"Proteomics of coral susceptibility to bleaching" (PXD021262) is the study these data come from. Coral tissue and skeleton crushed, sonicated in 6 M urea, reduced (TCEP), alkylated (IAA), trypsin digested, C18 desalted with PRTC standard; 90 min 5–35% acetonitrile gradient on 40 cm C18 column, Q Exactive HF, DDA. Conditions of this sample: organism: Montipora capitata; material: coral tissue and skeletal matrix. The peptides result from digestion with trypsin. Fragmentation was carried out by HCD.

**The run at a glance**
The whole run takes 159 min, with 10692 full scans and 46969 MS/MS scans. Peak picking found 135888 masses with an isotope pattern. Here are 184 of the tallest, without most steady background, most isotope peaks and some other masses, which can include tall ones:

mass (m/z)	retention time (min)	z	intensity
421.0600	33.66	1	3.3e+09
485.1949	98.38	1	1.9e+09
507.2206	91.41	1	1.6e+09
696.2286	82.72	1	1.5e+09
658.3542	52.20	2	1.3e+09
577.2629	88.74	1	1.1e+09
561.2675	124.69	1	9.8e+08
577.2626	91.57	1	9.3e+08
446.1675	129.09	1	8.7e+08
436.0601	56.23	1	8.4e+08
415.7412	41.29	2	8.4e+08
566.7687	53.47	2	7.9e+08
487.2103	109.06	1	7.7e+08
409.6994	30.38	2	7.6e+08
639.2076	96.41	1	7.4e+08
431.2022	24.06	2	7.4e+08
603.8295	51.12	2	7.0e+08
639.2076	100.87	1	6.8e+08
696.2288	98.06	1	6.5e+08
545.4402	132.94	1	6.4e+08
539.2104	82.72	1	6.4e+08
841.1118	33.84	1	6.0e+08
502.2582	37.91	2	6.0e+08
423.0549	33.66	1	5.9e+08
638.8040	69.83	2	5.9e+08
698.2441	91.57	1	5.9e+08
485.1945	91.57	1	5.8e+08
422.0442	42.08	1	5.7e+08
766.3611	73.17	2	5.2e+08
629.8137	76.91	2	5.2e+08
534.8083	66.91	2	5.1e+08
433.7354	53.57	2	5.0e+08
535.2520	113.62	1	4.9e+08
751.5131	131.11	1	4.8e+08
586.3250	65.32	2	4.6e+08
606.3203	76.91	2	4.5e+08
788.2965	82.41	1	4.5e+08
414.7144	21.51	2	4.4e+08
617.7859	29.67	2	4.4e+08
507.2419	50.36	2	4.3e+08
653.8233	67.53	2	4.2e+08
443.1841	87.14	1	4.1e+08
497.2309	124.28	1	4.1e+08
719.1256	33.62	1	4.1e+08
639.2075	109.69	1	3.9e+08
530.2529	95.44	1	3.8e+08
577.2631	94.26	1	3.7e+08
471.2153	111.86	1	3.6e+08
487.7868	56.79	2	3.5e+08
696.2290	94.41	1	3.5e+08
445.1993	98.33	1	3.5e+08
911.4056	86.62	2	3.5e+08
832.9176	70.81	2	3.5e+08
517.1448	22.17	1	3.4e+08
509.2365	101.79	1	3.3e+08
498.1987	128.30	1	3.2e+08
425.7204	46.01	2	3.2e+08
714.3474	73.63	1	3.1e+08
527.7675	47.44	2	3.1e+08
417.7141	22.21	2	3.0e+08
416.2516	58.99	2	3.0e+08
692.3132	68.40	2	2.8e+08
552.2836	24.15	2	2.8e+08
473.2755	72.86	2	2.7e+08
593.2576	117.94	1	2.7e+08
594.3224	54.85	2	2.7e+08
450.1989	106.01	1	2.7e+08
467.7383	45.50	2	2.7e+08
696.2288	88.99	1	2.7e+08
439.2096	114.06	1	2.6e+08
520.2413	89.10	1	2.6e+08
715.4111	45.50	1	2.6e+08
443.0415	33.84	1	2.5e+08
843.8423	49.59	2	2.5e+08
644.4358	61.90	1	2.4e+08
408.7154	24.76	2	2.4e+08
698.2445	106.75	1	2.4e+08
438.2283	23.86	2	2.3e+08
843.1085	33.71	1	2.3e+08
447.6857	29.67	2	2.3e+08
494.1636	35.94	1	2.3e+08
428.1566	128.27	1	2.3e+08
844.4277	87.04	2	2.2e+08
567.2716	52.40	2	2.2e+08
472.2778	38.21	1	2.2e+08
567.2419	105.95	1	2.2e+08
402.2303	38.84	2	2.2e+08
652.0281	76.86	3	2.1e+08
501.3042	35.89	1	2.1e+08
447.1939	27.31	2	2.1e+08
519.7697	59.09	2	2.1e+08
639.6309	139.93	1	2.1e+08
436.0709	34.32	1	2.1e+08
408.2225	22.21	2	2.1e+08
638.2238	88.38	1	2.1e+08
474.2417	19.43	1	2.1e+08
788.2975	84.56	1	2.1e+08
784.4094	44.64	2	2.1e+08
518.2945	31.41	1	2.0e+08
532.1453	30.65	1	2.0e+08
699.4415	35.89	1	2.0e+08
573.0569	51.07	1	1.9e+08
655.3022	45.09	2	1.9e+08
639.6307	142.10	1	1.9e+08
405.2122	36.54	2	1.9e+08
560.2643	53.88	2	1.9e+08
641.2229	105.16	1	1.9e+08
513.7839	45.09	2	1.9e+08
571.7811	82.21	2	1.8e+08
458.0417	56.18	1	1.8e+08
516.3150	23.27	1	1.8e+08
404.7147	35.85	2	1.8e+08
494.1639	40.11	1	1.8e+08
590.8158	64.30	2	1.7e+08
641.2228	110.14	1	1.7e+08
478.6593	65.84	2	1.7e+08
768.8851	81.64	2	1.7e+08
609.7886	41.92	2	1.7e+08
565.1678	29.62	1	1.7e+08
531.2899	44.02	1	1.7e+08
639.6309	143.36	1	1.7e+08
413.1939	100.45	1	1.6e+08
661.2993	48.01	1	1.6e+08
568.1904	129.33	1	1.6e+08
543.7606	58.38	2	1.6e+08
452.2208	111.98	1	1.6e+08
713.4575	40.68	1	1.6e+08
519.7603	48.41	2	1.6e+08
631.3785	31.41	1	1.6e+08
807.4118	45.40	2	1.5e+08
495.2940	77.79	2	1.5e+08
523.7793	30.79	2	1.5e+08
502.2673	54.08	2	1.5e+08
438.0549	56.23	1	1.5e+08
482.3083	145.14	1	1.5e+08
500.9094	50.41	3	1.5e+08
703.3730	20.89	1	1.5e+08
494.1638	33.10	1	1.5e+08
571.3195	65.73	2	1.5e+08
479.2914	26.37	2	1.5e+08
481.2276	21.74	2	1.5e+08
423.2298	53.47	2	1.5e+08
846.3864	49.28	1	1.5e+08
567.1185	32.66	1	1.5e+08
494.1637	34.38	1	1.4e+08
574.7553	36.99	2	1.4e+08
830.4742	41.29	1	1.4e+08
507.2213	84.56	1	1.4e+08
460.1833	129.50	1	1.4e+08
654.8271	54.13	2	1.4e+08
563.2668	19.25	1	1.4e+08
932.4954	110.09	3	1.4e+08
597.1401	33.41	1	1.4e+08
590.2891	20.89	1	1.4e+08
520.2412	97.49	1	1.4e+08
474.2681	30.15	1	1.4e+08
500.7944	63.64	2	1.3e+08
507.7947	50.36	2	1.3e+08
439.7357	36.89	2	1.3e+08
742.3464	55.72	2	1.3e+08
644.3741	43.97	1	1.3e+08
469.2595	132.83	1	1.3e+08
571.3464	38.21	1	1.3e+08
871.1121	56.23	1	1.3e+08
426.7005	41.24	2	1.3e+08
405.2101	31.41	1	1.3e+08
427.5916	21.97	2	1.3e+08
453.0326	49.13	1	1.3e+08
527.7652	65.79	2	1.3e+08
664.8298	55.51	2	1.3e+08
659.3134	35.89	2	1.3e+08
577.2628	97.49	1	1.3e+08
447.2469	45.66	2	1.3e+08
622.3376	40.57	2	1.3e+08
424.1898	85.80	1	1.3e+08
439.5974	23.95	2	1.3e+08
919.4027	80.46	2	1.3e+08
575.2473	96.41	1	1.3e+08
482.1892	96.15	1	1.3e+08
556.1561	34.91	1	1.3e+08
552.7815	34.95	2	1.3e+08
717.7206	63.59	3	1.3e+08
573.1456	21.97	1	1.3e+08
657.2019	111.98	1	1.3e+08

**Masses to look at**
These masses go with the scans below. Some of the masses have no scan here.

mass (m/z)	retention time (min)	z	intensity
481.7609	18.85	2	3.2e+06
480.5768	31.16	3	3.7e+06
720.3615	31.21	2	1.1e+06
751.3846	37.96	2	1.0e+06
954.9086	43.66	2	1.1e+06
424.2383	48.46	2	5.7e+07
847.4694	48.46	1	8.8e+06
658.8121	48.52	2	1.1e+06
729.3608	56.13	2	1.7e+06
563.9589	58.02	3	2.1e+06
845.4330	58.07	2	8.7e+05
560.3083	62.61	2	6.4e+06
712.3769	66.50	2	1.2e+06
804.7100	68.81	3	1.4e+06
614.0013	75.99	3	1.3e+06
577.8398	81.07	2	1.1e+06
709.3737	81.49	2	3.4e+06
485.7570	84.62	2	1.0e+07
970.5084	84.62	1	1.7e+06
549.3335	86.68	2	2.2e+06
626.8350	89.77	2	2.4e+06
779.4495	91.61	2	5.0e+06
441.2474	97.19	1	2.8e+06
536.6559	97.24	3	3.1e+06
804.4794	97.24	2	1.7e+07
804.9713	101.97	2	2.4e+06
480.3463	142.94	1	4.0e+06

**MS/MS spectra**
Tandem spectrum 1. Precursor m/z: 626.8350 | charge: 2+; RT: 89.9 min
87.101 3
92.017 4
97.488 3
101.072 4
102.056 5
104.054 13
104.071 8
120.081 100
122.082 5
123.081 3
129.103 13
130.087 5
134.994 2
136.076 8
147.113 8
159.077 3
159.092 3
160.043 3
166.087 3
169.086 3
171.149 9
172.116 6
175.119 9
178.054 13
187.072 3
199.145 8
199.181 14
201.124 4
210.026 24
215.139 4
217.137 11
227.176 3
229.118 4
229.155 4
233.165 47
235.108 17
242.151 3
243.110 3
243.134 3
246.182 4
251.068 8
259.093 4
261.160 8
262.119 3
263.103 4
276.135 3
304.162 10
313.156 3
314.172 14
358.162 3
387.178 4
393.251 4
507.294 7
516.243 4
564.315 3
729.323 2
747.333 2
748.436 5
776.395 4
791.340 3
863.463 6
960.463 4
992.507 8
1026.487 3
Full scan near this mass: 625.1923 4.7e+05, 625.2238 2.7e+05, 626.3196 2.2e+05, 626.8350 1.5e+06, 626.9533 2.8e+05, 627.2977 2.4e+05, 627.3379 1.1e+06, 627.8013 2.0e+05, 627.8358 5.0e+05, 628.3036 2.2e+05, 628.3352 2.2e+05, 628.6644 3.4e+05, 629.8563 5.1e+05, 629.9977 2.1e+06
Assigned peaks: 147.113: y1 +K, 246.182: y2 +V, 393.251: y3 +F, 507.294: y4 +N, 748.436: y6 +LQ, 863.463: y7 +D, 992.507: y8 +E, 261.160: b2 +FL, 129.103: y1-H2O, 130.087: y1-NH3, 229.155: y2-NH3, 233.165: a2, 201.124: int(DL-CO), 215.139: int(LE-CO), 229.118: int(DL), 242.151: int(LQ), 243.110: int(QN), 243.134: int(LE), 262.119: int(NF), 358.162: int(LED), 101.072: immonium Q, 102.056: immonium E, 120.081: immonium F
Assignment: FLEDLQNFVK (high, 99%)

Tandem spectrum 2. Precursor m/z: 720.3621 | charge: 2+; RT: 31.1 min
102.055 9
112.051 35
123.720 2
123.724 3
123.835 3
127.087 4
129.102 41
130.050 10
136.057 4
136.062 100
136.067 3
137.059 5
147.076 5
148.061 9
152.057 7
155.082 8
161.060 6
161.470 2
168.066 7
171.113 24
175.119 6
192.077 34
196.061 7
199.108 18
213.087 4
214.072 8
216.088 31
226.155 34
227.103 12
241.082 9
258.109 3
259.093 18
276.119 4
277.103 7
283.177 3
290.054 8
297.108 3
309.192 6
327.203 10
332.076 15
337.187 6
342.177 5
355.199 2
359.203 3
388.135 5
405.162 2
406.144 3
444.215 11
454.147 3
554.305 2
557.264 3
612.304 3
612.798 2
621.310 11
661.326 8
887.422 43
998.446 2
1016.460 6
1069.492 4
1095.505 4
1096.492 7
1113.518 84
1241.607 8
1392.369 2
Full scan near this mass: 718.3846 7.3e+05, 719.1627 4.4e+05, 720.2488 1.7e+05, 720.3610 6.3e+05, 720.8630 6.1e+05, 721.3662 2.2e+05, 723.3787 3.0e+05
Assigned peaks: 175.119: y1 +R, 359.203: y3 +PS, 661.326: y6 +SNT, 887.422: y8 +PE, 444.215: y8²⁺, 1016.460: y9 +E, 1113.518: y10 +P, 557.264: y10²⁺, 1241.607: y11 +K, 621.310: y11²⁺, 199.108: b2 +TP, 327.203: b3 +K, 342.177: y3-NH3, 998.446: y9-H2O, 1095.505: y10-H2O, 1096.492: y10-NH3, 612.304: y11-H2O²⁺, 612.798: y11-NH3²⁺, 309.192: b3-H2O, 171.113: a2, 337.187: int(KPE-H2O), 355.199: int(KPE), 102.055: immonium E
Assignment: TPKPEPESNTPSR (high, 99%)

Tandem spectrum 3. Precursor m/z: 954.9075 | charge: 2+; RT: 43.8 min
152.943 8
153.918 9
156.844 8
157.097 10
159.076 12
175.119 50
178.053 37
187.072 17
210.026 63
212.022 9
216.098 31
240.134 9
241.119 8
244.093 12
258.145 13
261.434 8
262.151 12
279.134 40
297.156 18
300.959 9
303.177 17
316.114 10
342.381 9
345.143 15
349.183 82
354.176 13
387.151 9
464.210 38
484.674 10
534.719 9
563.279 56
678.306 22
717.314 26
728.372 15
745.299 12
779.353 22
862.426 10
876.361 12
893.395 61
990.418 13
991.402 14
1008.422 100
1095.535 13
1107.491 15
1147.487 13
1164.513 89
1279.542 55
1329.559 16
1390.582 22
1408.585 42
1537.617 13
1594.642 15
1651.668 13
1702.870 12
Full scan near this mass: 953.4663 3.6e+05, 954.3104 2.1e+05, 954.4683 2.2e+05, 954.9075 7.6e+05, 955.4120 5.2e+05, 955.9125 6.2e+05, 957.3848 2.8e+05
Assigned peaks: 175.119: y1 +R, 262.151: y2 +S, 349.183: y3 +S, 464.210: y4 +D, 563.279: y5 +V, 678.306: y6 +D, 779.353: y7 +T, 893.395: y8 +N, 1008.422: y9 +D, 1107.491: y10 +V, 1164.513: y11 +G, 1279.542: y12 +D, 1408.585: y13 +E, 1537.617: y14 +E, 1594.642: y15 +G, 1651.668: y16 +G, 157.097: b2 +GV, 258.145: b3 +T, 745.299: b8, 876.361: y8-NH3, 990.418: y9-H2O, 991.402: y9-NH3, 1147.487: y11-NH3, 1390.582: y13-H2O, 240.134: b3-H2O, 297.156: b4-H2O, 354.176: b5-H2O, 159.076: int(TG), 187.072: int(GE), 216.098: int(NT), 244.093: int(GGE), 316.114: int(GEE), 345.143: int(TGGE), 387.151: int(DGVD)
Assignment: GVTGGEEDGVDNTDVDSSR (high, 99%)

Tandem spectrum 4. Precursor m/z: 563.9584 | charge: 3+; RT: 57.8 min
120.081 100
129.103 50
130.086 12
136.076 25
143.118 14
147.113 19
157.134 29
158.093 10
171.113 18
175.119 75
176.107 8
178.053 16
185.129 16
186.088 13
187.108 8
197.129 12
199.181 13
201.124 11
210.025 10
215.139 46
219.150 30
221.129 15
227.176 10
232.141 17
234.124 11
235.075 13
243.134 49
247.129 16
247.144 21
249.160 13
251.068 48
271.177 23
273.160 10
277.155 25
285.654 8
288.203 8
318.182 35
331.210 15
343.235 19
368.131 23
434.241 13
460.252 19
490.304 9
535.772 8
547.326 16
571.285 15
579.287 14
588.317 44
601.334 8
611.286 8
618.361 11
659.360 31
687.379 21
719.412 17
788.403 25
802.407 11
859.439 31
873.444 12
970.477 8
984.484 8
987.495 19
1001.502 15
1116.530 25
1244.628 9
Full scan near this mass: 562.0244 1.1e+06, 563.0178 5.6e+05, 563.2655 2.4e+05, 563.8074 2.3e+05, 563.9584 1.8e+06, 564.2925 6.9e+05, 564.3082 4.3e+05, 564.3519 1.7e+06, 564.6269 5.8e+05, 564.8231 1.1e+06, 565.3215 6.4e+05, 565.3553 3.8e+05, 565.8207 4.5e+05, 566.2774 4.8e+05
Assigned peaks: 175.119: y1 +R, 232.141: y2 +G, 331.210: y3 +V, 460.252: y4 +E, 588.317: y5 +Q, 687.379: y6 +V, 802.407: y7 +D, 873.444: y8 +A, 1001.502: y9 +Q, 1116.530: y10 +D, 1244.628: y11 +K, 185.129: b2 +IA, 158.093: y1-NH3, 571.285: y5-NH3, 285.654: y5-H2O²⁺, 984.484: y9-NH3, 157.134: a2, 271.177: a3, 120.081: immonium F
Assignment: IANFKDQADVQEVGR (high, 99%)

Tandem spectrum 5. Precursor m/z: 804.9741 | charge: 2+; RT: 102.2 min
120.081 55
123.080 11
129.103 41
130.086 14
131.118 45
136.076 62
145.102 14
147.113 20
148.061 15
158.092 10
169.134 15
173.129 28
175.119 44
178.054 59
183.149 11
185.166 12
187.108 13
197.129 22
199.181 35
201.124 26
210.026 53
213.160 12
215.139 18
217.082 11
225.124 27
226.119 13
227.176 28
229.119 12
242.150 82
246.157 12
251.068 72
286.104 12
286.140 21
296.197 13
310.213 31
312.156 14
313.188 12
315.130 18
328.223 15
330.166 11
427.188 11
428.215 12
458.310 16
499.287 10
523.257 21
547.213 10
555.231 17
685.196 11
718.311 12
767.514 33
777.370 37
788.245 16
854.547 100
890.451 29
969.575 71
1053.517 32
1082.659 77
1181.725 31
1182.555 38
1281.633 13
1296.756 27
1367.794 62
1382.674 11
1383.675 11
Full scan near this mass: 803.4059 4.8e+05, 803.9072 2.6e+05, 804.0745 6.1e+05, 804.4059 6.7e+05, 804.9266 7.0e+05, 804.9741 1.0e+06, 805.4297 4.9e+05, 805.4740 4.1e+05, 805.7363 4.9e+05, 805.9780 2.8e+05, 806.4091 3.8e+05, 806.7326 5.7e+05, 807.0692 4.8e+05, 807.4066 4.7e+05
Assigned peaks: 175.119: y1 +R, 246.157: y2 +A, 458.310: y4 +LV, 767.514: y7 +PLV, 854.547: y8 +S, 969.575: y9 +N[+0.9840], 1082.659: y10 +L, 1181.725: y11 +V, 1296.756: y12 +D, 1367.794: y13 +A, 242.150: b2 +LQ, 313.188: b3 +A, 428.215: b4 +D, 158.092: y1-NH3, 225.124: b2-NH3, 286.140: int(ADV), 310.213: int(PLV), 315.130: int(QAD)
Assignment: LQADVLN[+0.9840]SPLVLVAR (medium, 80%); alternatively LQADVLN[+0.9840]SPLVIVAR (very low, 20%)
I/L variants: identical fragment masses.

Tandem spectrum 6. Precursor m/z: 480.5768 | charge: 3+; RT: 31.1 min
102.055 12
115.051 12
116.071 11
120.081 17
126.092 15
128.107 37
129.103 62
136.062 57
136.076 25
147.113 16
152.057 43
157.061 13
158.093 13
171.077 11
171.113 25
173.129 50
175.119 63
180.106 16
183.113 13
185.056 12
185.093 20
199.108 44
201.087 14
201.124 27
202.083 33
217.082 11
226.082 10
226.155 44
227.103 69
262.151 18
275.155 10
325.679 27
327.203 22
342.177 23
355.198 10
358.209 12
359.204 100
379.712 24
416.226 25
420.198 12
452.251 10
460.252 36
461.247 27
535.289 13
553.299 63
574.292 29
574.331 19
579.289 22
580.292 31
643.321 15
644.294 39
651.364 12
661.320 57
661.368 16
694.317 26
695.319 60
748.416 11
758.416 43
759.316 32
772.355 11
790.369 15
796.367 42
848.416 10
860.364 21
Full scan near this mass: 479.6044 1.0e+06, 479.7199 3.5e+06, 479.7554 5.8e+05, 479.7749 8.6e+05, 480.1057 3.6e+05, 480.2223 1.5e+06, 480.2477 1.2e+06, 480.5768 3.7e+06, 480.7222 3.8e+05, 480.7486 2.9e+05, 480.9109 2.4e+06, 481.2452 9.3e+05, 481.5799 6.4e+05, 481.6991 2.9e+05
Same neutral mass as scan 2, in a different charge state and at about the same time. Shared peaks include that scan's b2, b3, y1 and y3.
Assigned peaks: 175.119: y1 +R, 262.151: y2 +S, 359.204: y3 +P, 180.106: y3²⁺, 460.252: y4 +T, 574.292: y5 +N, 790.369: y7 +ES, 199.108: b2 +TP, 327.203: b3 +K, 553.299: b5 +PE, 325.679: b6²⁺ +P, 158.093: y1-NH3, 342.177: y3-NH3, 643.321: y6-H2O, 644.294: y6-NH3, 772.355: y7-H2O, 535.289: b5-H2O, 848.416: b8-H2O, 171.113: a2, 355.198: int(KPE), 452.251: int(PKPE), 102.055: immonium E
Assignment: TPKPEPESNTPSR (high, 99%)

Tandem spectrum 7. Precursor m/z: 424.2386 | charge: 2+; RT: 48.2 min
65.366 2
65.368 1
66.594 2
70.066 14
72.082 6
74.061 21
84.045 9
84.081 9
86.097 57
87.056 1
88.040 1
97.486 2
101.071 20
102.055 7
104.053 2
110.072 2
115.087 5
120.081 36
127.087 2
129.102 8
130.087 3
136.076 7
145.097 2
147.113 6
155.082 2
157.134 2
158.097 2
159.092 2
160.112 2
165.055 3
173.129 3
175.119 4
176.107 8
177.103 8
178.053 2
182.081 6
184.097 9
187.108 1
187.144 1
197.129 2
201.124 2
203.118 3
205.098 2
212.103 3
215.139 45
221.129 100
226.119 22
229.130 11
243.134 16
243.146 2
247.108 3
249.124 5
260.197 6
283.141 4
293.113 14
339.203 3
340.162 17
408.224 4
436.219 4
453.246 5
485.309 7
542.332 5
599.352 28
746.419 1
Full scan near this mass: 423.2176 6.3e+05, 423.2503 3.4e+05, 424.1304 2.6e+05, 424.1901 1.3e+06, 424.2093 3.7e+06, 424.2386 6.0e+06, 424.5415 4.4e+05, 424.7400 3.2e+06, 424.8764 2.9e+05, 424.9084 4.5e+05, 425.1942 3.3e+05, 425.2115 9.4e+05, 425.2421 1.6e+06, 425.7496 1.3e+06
Assigned peaks: 147.113: y1 +K, 260.197: y2 +I, 485.309: y4 +PQ, 542.332: y5 +G, 599.352: y6 +G, 746.419: y7 +F, 249.124: b2 +TF, 129.102: y1-H2O, 130.087: y1-NH3, 74.061: a1, 221.129: a2, 127.087: int(GP-CO), 155.082: int(GP), 177.103: int(FG-CO), 205.098: int(FG), 212.103: int(GGP), 226.119: int(PQ), 283.141: int(GPQ), 339.203: int(PQI), 340.162: int(GGPQ), 70.066: immonium P, 84.045: immonium Q-NH3, 84.081: immonium K-NH3, 86.097: immonium L/I, 101.071: immonium Q, 120.081: immonium F
Assignment: TFGGPQIK (high, 99%)

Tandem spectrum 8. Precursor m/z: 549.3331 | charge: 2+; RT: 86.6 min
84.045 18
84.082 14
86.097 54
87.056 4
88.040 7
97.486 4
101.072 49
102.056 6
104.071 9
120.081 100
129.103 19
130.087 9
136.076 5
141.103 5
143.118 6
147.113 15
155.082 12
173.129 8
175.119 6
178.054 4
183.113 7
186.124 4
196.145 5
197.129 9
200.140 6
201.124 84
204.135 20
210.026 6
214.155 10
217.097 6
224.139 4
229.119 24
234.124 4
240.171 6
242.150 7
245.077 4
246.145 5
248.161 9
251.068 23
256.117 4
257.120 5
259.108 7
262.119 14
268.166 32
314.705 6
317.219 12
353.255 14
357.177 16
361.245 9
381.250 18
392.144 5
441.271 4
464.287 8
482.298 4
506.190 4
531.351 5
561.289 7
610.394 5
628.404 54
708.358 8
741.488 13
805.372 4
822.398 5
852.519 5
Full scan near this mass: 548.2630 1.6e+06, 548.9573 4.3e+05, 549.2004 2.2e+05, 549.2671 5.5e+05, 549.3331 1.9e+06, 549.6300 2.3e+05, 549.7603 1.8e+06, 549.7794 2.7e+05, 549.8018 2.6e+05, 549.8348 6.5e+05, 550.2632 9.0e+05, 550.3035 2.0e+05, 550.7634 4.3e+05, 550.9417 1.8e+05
Assigned peaks: 147.113: y1 +K, 248.161: y2 +T, 361.245: y3 +L, 531.351: y5 +GL, 628.404: y6 +P, 314.705: y6²⁺, 741.488: y7 +L, 229.119: b2 +DL, 357.177: b3 +Q, 129.103: y1-H2O, 130.087: y1-NH3, 610.394: y6-H2O, 852.519: y8-NH3, 88.040: a1, 201.124: a2, 268.166: int(LPG), 381.250: int(LPGL), 482.298: int(PGLLT), 84.045: immonium Q-NH3, 84.082: immonium K-NH3, 86.097: immonium L/I, 101.072: immonium Q
Assignment: DLQLPGLLTK (fairly high, 95%)

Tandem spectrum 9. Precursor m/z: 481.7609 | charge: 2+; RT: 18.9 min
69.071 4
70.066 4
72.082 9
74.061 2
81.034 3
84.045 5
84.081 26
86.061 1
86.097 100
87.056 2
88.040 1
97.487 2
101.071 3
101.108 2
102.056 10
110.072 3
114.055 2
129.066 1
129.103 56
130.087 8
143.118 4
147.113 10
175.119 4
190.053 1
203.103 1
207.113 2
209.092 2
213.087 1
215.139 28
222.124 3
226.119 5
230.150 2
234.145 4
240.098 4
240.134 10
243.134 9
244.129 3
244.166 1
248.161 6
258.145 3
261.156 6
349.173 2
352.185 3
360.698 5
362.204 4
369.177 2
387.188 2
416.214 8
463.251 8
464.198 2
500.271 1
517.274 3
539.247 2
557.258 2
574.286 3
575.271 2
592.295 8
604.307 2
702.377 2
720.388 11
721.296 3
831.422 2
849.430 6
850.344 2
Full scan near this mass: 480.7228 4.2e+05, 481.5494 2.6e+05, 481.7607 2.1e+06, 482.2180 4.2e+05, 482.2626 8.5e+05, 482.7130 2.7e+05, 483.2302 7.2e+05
Assigned peaks: 147.113: y1 +K, 261.156: y2 +N, 362.204: y3 +T, 463.251: y4 +T, 592.295: y5 +E, 720.388: y6 +K, 360.698: y6²⁺, 243.134: b2 +EL, 500.271: b4 +KE, 129.103: y1-H2O, 130.087: y1-NH3, 244.129: y2-NH3, 574.286: y5-H2O, 575.271: y5-NH3, 352.185: y6-NH3²⁺, 102.056: a1, 215.139: a2, 203.103: int(TT), 230.150: int(KE-CO), 240.134: int(KE-H2O), 258.145: int(KE), 74.061: immonium T, 84.045: immonium E-H2O, 84.081: immonium K-NH3, 86.097: immonium L/I, 87.056: immonium N, 101.108: immonium K
Assignment: ELKETTNK (fairly high, 95%)

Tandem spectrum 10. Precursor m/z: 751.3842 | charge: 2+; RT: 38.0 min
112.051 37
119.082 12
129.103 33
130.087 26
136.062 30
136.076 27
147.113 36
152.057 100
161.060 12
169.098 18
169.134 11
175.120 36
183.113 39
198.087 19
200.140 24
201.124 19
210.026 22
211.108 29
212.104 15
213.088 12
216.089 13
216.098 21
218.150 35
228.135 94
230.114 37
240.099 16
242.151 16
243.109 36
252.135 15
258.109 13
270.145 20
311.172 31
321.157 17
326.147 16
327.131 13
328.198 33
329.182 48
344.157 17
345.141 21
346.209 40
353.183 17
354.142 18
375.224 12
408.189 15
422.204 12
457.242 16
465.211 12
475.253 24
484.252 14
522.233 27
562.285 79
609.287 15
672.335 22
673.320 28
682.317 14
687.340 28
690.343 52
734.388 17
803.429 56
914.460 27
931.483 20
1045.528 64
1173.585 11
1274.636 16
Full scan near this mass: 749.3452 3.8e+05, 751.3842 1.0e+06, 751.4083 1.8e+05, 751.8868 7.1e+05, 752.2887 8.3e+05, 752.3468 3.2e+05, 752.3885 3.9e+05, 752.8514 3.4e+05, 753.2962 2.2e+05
Assigned peaks: 147.113: y1 +K, 218.150: y2 +A, 346.209: y3 +Q, 475.253: y4 +E, 562.285: y5 +S, 690.343: y6 +Q, 803.429: y7 +L, 931.483: y8 +Q, 1045.528: y9 +N, 1173.585: y10 +Q, 1274.636: y11 +T, 228.135: b2 +IN, 329.182: b3 +T, 457.242: b4 +Q, 129.103: y1-H2O, 130.087: y1-NH3, 201.124: y2-NH3, 328.198: y3-H2O, 672.335: y6-H2O, 673.320: y6-NH3, 914.460: y8-NH3, 211.108: b2-NH3, 311.172: b3-H2O, 682.317: b6-NH3, 200.140: a2, 198.087: int(NT-H2O), 212.104: int(TQ-H2O), 216.098: int(NT), 230.114: int(TQ), 240.099: int(EQ-H2O), 242.151: int(QL), 243.109: int(QN), 258.109: int(EQ), 326.147: int(NTQ-H2O), 327.131: int(QSE-H2O), 344.157: int(NTQ), 345.141: int(QSE), 484.252: int(QNQL)
Assignment: INTQNQLQSEQAK (high, 99%)

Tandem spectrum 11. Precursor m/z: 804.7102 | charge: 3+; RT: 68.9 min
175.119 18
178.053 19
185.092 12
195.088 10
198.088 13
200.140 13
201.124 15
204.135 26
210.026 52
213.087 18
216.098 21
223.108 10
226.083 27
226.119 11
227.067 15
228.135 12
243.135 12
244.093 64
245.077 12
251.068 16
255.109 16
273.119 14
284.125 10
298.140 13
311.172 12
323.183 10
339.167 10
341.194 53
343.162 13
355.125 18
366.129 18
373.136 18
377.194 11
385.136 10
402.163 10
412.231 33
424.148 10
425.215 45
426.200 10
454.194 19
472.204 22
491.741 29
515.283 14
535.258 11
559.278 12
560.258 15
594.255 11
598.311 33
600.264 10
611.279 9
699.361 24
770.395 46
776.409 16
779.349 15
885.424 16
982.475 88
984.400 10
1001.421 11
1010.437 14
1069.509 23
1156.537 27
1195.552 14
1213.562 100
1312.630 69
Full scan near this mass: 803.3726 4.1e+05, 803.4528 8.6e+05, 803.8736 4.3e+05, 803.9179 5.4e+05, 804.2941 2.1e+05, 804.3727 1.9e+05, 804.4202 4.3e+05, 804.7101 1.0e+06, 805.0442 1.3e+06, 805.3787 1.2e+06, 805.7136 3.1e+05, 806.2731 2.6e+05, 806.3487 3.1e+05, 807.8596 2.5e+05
Assigned peaks: 175.119: y1 +R, 982.475: y7, 491.741: y7²⁺, 1069.509: y8 +S, 535.258: y8²⁺, 594.255: b6-H2O
Assignment: DADGRPDDAVAKESWENHLQR selected as M+3 (very low, 25%)

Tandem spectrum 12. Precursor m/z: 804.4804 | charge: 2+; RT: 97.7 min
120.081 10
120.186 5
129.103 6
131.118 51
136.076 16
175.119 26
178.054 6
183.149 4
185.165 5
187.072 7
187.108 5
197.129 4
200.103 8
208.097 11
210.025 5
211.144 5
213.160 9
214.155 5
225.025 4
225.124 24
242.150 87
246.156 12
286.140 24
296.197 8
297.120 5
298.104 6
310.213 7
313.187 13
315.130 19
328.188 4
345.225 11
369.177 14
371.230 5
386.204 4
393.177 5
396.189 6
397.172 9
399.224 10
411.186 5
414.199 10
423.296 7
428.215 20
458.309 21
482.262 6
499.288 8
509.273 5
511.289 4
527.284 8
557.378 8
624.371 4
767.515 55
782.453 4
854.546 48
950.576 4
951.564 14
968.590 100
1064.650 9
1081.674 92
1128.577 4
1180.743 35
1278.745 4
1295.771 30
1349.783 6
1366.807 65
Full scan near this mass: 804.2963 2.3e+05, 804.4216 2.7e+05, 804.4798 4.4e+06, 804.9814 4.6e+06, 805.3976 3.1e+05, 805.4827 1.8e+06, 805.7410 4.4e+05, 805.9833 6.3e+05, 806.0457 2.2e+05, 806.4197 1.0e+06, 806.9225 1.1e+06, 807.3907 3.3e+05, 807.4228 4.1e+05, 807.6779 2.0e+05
Assigned peaks: 175.119: y1 +R, 246.156: y2 +A, 345.225: y3 +V, 458.309: y4 +I, 557.378: y5 +V, 767.515: y7 +PL, 854.546: y8 +S, 968.590: y9 +N, 1081.674: y10 +L, 1180.743: y11 +V, 1295.771: y12 +D, 1366.807: y13 +A, 242.150: b2 +LQ, 313.187: b3 +A, 428.215: b4 +D, 527.284: b5 +V, 950.576: y9-H2O, 951.564: y9-NH3, 1064.650: y10-NH3, 1278.745: y12-NH3, 1349.783: y13-NH3, 225.124: b2-NH3, 411.186: b4-NH3, 509.273: b5-H2O, 214.155: a2, 499.288: a5, 183.149: int(PL-CO), 185.165: int(VL-CO), 187.072: int(AD), 200.103: int(QA), 211.144: int(PL), 213.160: int(VL), 286.140: int(ADV), 310.213: int(PLV), 315.130: int(QAD), 328.188: int(DVL), 399.224: int(ADVL), 414.199: int(QADV), 423.296: int(PLVI)
Assignment: LQADVLNSPLVIVAR (low, 50%); alternatively LQADVLNSPLVLVAR (low, 50%)
I/L variants: identical fragment masses.

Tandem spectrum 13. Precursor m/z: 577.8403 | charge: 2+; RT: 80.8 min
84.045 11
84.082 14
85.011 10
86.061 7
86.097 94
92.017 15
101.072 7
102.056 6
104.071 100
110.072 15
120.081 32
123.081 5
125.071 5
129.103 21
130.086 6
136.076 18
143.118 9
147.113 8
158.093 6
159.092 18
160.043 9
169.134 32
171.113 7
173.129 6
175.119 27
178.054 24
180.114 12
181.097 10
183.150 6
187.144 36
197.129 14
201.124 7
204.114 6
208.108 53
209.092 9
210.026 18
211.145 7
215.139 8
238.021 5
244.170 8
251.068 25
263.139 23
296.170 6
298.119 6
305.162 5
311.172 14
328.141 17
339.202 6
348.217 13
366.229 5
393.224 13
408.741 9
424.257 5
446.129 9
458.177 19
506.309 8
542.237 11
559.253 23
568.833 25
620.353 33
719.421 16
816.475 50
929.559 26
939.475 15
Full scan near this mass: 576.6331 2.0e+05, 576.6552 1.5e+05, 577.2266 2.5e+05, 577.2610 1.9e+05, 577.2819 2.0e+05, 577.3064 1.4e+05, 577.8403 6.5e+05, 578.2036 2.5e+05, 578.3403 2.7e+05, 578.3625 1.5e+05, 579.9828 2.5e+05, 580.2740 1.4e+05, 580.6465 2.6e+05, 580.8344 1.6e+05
Assigned peaks: 175.119: y1 +R, 393.224: y3 +AF, 506.309: y4 +I, 620.353: y5 +N, 719.421: y6 +V, 816.475: y7 +P, 408.741: y7²⁺, 929.559: y8 +L, 339.202: b3 +QPL, 158.093: y1-NH3, 305.162: y2-NH3, 208.108: b2-H2O, 209.092: b2-NH3, 101.072: a1, 568.833: precursor-H2O²⁺, 311.172: int(PVN), 424.257: int(LPVN), 84.045: immonium Q-NH3, 86.097: immonium L/I, 120.081: immonium F
Assignment: QPLPVNIAFR (high, 99%)

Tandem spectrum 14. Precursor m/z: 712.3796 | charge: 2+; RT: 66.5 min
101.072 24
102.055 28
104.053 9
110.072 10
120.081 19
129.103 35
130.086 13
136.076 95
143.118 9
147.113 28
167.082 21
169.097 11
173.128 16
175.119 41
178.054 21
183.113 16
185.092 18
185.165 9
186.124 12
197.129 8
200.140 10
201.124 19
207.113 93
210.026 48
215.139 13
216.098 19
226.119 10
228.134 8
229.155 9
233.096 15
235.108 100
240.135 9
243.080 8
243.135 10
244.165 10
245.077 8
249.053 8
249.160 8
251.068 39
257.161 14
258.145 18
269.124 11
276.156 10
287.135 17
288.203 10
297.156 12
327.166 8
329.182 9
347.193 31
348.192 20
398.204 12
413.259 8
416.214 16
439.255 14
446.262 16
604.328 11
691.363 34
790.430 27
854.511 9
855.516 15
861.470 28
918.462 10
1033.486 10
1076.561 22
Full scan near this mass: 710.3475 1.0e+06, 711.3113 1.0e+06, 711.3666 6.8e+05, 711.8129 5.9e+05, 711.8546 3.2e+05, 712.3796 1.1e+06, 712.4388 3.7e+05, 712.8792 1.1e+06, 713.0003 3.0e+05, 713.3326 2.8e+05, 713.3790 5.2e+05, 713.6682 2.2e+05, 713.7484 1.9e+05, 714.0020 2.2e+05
Assigned peaks: 147.113: y1 +K, 276.156: y2 +E, 347.193: y3 +A, 446.262: y4 +V, 604.328: y6 +SA, 691.363: y7 +S, 790.430: y8 +V, 861.470: y9 +A, 1076.561: y11 +SQ, 235.108: b2 +AY, 348.192: b3 +L, 129.103: y1-H2O, 130.086: y1-NH3, 258.145: y2-H2O, 329.182: y3-H2O, 207.113: a2, 173.128: int(LS-CO), 183.113: int(LS-H2O), 201.124: int(LS), 216.098: int(SQ), 269.124: int(SQA-H2O), 287.135: int(SQA), 101.072: immonium Q, 102.055: immonium E, 136.076: immonium Y
Assignment: AYLSQAVSSAVAEK (high, 99%)

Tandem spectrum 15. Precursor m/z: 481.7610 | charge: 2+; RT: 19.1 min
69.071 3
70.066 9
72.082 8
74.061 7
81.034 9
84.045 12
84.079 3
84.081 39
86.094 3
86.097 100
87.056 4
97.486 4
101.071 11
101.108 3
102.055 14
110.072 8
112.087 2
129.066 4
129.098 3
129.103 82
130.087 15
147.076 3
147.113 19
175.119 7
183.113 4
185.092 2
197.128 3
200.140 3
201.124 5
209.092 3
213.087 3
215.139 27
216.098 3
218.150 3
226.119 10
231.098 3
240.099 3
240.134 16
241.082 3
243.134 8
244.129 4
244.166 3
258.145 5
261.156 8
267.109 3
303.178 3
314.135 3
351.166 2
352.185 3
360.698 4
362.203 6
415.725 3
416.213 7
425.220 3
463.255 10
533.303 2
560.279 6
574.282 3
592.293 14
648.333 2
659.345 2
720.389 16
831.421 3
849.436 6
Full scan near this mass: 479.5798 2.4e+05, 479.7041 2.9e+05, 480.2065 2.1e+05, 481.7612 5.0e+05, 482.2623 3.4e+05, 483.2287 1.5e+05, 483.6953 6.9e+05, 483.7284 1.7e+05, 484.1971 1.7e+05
Same precursor as scan 9 and at about the same time. The peaks in common include that scan's b2, y1, y2, y3, y4, y5, y6 and y6²⁺.
Assigned peaks: 147.113: y1 +K, 261.156: y2 +N, 362.203: y3 +T, 463.255: y4 +T, 592.293: y5 +E, 720.389: y6 +K, 360.698: y6²⁺, 243.134: b2 +EL, 129.103: y1-H2O, 130.087: y1-NH3, 244.129: y2-NH3, 574.282: y5-H2O, 352.185: y6-NH3²⁺, 102.055: a1, 215.139: a2, 213.087: int(ET-H2O), 216.098: int(TN), 231.098: int(ET), 240.134: int(KE-H2O), 258.145: int(KE), 74.061: immonium T, 84.045: immonium E-H2O, 84.081: immonium K-NH3, 86.097: immonium L/I, 87.056: immonium N, 101.108: immonium K
Assignment: ELKETTNK (medium, 65%); alternatively LEKETTNK (very low, 30%)
These differ by one swap of neighbours.

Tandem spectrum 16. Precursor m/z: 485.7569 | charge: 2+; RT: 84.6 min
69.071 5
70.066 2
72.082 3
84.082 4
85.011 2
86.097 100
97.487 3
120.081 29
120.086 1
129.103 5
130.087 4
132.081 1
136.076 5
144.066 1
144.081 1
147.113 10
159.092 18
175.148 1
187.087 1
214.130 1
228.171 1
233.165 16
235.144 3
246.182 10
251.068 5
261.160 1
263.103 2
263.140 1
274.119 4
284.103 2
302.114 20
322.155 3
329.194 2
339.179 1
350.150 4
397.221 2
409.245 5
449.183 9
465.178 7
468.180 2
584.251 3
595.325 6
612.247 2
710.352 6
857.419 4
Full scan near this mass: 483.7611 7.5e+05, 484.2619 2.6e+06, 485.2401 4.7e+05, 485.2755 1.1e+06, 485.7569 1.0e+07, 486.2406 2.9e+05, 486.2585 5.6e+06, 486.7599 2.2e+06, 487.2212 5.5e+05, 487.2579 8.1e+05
Assigned peaks: 147.113: y1 +K, 246.182: y2 +V, 409.245: y3 +Y, 595.325: y4 +W, 710.352: y5 +D, 857.419: y6 +F, 261.160: b2 +IF, 129.103: y1-H2O, 130.087: y1-NH3, 228.171: y2-H2O, 233.165: a2, 235.144: int(YV-CO), 263.103: int(FD), 263.140: int(YV), 274.119: int(DW-CO), 302.114: int(DW), 322.155: int(WY-CO), 350.150: int(WY), 449.183: int(FDW), 465.178: int(DWY), 612.247: int(FDWY), 72.082: immonium V, 84.082: immonium K-NH3, 86.097: immonium L/I, 120.081: immonium F, 136.076: immonium Y, 159.092: immonium W
Assignment: IFDWYVK (high, 99%)

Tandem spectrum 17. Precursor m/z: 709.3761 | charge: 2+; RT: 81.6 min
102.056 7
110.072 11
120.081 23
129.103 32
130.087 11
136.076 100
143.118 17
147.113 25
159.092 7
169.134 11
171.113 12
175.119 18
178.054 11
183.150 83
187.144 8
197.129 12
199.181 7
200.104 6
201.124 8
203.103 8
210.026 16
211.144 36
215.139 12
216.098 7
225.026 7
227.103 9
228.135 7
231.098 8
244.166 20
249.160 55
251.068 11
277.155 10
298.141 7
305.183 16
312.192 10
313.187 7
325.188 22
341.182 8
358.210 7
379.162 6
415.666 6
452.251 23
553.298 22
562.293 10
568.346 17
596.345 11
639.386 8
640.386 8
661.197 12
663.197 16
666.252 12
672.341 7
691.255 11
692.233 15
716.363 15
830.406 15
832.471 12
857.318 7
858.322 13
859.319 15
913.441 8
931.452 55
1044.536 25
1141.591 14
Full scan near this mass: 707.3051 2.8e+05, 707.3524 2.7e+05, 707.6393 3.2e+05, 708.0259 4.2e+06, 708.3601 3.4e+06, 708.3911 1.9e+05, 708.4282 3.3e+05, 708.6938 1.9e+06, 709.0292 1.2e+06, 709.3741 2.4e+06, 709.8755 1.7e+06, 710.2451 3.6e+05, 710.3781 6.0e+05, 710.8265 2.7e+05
Assigned peaks: 147.113: y1 +K, 305.183: y3 +GT, 452.251: y4 +F, 553.298: y5 +T, 716.363: y6 +Y, 830.406: y7 +N, 931.452: y8 +T, 1044.536: y9 +L, 1141.591: y10 +P, 277.155: b2 +LY, 129.103: y1-H2O, 130.087: y1-NH3, 913.441: y8-H2O, 562.293: y10-H2O²⁺, 249.160: a2, 183.150: int(PL-CO), 187.144: int(LT-CO), 197.129: int(LT-H2O), 211.144: int(PL), 215.139: int(LT), 216.098: int(TN), 312.192: int(PLT), 379.162: int(TNY), 120.081: immonium F, 136.076: immonium Y
Assignment: LYPLTNYTFGTK (high, 99%)

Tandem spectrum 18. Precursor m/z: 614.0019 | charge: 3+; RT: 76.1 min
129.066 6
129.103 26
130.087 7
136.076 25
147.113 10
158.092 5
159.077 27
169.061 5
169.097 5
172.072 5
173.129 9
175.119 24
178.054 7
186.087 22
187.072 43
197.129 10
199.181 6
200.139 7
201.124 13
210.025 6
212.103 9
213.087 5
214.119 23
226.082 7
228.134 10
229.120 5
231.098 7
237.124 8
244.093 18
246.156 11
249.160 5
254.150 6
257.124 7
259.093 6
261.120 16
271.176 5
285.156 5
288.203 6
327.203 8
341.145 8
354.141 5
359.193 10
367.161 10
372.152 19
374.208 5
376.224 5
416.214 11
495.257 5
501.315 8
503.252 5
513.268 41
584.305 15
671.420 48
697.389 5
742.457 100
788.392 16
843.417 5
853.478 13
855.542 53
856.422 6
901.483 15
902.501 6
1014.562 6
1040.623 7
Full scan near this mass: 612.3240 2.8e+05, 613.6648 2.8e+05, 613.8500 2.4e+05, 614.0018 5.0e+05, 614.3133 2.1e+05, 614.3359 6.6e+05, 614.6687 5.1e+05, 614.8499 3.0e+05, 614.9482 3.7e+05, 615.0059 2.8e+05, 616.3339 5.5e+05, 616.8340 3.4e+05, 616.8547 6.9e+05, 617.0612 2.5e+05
Assigned peaks: 147.113: y1 +K, 359.193: y3 +PD, 416.214: y4 +G, 513.268: y5 +P, 584.305: y6 +A, 697.389: y7 +I, 853.478: y9 +GV, 197.129: b2 +VP, 129.103: y1-H2O, 130.087: y1-NH3, 495.257: y5-H2O, 856.422: b8-H2O, 136.076: immonium Y
Assignment: VPYIEGQSIGVIAPGPDK (fairly high, 90%)

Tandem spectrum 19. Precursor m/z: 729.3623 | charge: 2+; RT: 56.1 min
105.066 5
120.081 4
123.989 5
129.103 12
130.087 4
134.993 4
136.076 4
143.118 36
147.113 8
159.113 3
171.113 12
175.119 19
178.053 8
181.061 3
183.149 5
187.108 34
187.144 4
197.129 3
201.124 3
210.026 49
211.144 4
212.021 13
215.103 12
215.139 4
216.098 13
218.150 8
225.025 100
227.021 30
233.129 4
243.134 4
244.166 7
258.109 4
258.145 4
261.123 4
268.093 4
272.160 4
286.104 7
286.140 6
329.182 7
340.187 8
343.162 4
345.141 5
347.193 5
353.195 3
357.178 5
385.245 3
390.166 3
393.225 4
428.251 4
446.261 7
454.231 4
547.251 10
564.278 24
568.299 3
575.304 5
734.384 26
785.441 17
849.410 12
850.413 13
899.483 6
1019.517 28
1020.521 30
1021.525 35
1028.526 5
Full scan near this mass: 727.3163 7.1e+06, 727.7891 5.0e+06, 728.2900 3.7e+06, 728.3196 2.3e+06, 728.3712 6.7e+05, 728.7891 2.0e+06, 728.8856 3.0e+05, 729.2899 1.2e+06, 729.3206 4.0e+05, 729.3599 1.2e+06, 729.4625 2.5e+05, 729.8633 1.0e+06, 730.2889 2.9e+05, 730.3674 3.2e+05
Assigned peaks: 147.113: y1 +K, 218.150: y2 +A, 347.193: y3 +E, 446.261: y4 +V, 575.304: y5 +E, 785.441: y7 +PI, 393.225: y7²⁺, 899.483: y8 +N, 1028.526: y9 +E, 215.103: b2 +DV, 129.103: y1-H2O, 130.087: y1-NH3, 201.124: y2-NH3, 329.182: y3-H2O, 428.251: y4-H2O, 187.108: a2
Assignment: DVSQENPIEVEAK (high, 98%)

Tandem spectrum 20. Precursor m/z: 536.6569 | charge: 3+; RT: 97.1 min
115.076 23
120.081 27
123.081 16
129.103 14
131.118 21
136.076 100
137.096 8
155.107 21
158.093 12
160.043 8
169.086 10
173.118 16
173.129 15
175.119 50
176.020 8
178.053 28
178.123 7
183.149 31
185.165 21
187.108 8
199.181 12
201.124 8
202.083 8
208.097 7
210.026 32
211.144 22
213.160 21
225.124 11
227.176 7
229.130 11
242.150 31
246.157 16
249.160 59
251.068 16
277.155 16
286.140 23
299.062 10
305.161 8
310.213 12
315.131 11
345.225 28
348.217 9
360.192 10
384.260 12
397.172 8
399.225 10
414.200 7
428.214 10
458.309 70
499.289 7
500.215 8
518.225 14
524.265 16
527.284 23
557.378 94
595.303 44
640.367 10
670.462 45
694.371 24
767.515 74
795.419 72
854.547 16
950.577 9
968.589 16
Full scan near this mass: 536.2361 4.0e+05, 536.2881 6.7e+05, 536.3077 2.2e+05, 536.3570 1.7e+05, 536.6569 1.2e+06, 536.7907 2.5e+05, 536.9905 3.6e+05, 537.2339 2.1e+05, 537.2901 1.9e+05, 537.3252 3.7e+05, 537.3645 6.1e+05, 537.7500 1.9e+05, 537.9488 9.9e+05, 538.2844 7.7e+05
Assigned peaks: 175.119: y1 +R, 246.157: y2 +A, 345.225: y3 +V, 173.118: y3²⁺, 458.309: y4 +I, 557.378: y5 +V, 670.462: y6 +L, 767.515: y7 +P, 384.260: y7²⁺, 854.547: y8 +S, 968.589: y9 +N, 242.150: b2 +LQ, 428.214: b4 +AD, 527.284: b5 +V, 640.367: b6 +L, 158.093: y1-NH3, 229.130: y2-NH3, 950.577: y9-H2O, 225.124: b2-NH3, 499.289: a5, 286.140: int(ADV), 310.213: int(PLV), 315.131: int(QAD), 399.225: int(ADVL), 414.200: int(QADV)
Assignment: LQADVLNSPLVIVAR (low, 50%); alternatively LQADVLNSPLVLVAR (low, 50%)
I/L variants: identical fragment masses.

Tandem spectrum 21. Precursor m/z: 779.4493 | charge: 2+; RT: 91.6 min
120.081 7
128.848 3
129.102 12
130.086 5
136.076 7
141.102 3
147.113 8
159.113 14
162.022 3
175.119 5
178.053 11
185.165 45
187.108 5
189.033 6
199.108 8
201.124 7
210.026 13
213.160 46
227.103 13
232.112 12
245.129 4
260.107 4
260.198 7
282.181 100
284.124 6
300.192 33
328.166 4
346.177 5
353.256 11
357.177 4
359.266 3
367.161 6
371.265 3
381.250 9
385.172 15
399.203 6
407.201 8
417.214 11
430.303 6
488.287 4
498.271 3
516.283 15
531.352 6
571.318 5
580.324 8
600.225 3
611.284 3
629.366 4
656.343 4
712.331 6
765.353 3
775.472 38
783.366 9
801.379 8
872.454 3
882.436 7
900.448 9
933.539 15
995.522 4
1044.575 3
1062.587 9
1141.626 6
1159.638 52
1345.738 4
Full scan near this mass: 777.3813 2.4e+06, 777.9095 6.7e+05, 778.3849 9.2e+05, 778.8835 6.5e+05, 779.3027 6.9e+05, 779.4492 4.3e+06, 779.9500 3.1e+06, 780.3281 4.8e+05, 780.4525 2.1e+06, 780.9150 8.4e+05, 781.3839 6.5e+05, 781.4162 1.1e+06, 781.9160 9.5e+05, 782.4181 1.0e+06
Assigned peaks: 147.113: y1 +K, 260.198: y2 +L, 359.266: y3 +V, 430.303: y4 +A, 531.352: y5 +T, 775.472: y7 +PF, 933.539: y9 +GT, 1062.587: y10 +E, 1159.638: y11 +P, 580.324: y11²⁺, 1345.738: y13 +SV, 213.160: b2 +VL, 300.192: b3 +S, 129.102: y1-H2O, 130.086: y1-NH3, 1044.575: y10-H2O, 1141.626: y11-H2O, 571.318: y11-H2O²⁺, 282.181: b3-H2O, 381.250: b4-H2O, 185.165: a2, 159.113: int(SV-CO), 187.108: int(SV), 199.108: int(TP), 201.124: int(LS), 227.103: int(PE), 245.129: int(PF), 284.124: int(PEG), 328.166: int(TPF-H2O), 346.177: int(TPF), 385.172: int(PEGT), 417.214: int(PFTA), 516.283: int(PFTAV), 629.366: int(PFTAVL), 120.081: immonium F
Assignment: VLSVPEGTPFTAVLK (high, 99%)

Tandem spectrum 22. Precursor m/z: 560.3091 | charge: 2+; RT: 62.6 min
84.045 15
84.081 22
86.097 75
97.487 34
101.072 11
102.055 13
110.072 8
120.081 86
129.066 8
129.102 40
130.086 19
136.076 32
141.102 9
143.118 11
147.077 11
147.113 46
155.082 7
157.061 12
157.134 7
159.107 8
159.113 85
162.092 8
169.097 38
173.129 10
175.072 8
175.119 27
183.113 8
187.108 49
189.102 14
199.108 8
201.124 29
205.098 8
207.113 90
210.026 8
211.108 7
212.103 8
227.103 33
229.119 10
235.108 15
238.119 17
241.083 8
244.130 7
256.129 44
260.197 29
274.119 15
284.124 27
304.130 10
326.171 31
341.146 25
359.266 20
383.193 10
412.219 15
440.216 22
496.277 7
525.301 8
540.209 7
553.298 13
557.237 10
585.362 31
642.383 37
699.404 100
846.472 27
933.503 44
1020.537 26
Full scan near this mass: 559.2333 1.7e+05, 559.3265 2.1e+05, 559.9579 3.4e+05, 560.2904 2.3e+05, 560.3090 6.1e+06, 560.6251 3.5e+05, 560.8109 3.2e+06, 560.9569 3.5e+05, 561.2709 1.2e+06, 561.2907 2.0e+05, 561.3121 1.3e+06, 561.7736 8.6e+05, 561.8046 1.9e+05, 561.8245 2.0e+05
Assigned peaks: 147.113: y1 +K, 260.197: y2 +L, 359.266: y3 +V, 585.362: y5 +PE, 642.383: y6 +G, 699.404: y7 +G, 846.472: y8 +F, 933.503: y9 +S, 1020.537: y10 +S, 187.108: b2 +VS, 129.102: y1-H2O, 130.086: y1-NH3, 169.097: b2-H2O, 256.129: b3-H2O, 159.113: a2, 147.077: int(SS-CO), 155.082: int(GP), 157.061: int(SS-H2O), 175.072: int(SS), 199.108: int(PE-CO), 201.124: int(EV-CO), 205.098: int(FG), 207.113: int(SF-CO), 211.108: int(EV-H2O), 212.103: int(GGP), 227.103: int(PE), 229.119: int(EV), 235.108: int(SF), 284.124: int(GPE), 326.171: int(PEV), 341.146: int(GGPE), 383.193: int(GPEV), 84.045: immonium E-H2O, 84.081: immonium K-NH3, 86.097: immonium L/I, 102.055: immonium E, 120.081: immonium F
Assignment: VSSFGGPEVLK (high, 99%)

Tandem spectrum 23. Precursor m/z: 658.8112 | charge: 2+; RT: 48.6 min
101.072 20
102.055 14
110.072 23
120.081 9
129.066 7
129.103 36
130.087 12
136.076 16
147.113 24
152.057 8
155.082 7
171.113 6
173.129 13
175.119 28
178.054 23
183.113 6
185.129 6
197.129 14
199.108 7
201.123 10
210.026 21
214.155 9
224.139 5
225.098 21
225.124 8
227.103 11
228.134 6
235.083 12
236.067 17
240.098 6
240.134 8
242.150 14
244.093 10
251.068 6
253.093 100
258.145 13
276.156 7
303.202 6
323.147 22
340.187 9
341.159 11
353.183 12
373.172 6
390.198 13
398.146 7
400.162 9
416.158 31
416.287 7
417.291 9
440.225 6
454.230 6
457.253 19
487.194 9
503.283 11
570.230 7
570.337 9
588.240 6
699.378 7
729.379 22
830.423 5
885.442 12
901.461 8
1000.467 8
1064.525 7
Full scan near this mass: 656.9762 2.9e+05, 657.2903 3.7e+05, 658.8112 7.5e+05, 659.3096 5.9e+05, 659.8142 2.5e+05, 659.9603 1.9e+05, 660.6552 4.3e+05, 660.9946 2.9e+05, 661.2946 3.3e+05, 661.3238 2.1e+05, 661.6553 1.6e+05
Assigned peaks: 147.113: y1 +K, 276.156: y2 +E, 390.198: y3 +N, 503.283: y4 +I, 729.379: y6 +PE, 830.423: y7 +T, 901.461: y8 +A, 1064.525: y9 +Y, 253.093: b2 +DH, 416.158: b3 +Y, 487.194: b4 +A, 588.240: b5 +T, 129.103: y1-H2O, 130.087: y1-NH3, 258.145: y2-H2O, 373.172: y3-NH3, 235.083: b2-H2O, 398.146: b3-H2O, 570.230: b5-H2O, 225.098: a2, 171.113: int(TP-CO), 199.108: int(TP), 227.103: int(PE), 228.134: int(IN), 244.093: int(NE), 340.187: int(PEI), 454.230: int(PEIN), 102.055: immonium E, 110.072: immonium H, 136.076: immonium Y
Assignment: DHYATPEINEK (high, 99%)

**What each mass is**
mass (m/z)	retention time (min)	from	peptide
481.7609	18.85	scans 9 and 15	ELKETTNK
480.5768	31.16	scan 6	TPKPEPESNTPSR
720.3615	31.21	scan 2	TPKPEPESNTPSR
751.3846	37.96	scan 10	INTQNQLQSEQAK
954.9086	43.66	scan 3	GVTGGEEDGVDNTDVDSSR
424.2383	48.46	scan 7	TFGGPQIK
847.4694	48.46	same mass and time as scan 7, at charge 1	TFGGPQIK
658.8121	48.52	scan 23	DHYATPEINEK
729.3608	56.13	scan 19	DVSQENPIEVEAK
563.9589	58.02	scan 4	IANFKDQADVQEVGR
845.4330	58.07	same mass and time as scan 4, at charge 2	IANFKDQADVQEVGR
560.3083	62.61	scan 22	VSSFGGPEVLK
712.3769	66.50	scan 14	AYLSQAVSSAVAEK
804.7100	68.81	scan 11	DADGRPDDAVAKESWENHLQR selected as M+3 (only a guess)
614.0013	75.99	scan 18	VPYIEGQSIGVIAPGPDK
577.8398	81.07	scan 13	QPLPVNIAFR
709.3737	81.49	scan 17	LYPLTNYTFGTK
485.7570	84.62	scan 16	IFDWYVK
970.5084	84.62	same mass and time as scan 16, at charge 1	IFDWYVK
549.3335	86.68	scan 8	DLQLPGLLTK
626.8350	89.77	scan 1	FLEDLQNFVK
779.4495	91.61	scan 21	VLSVPEGTPFTAVLK
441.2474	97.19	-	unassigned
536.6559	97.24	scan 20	LQADVLNSPLVIVAR (I or L uncertain)
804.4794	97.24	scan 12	LQADVLNSPLVIVAR (I or L uncertain)
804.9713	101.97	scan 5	LQADVLN[+0.9840]SPLVLVAR (I or L uncertain)
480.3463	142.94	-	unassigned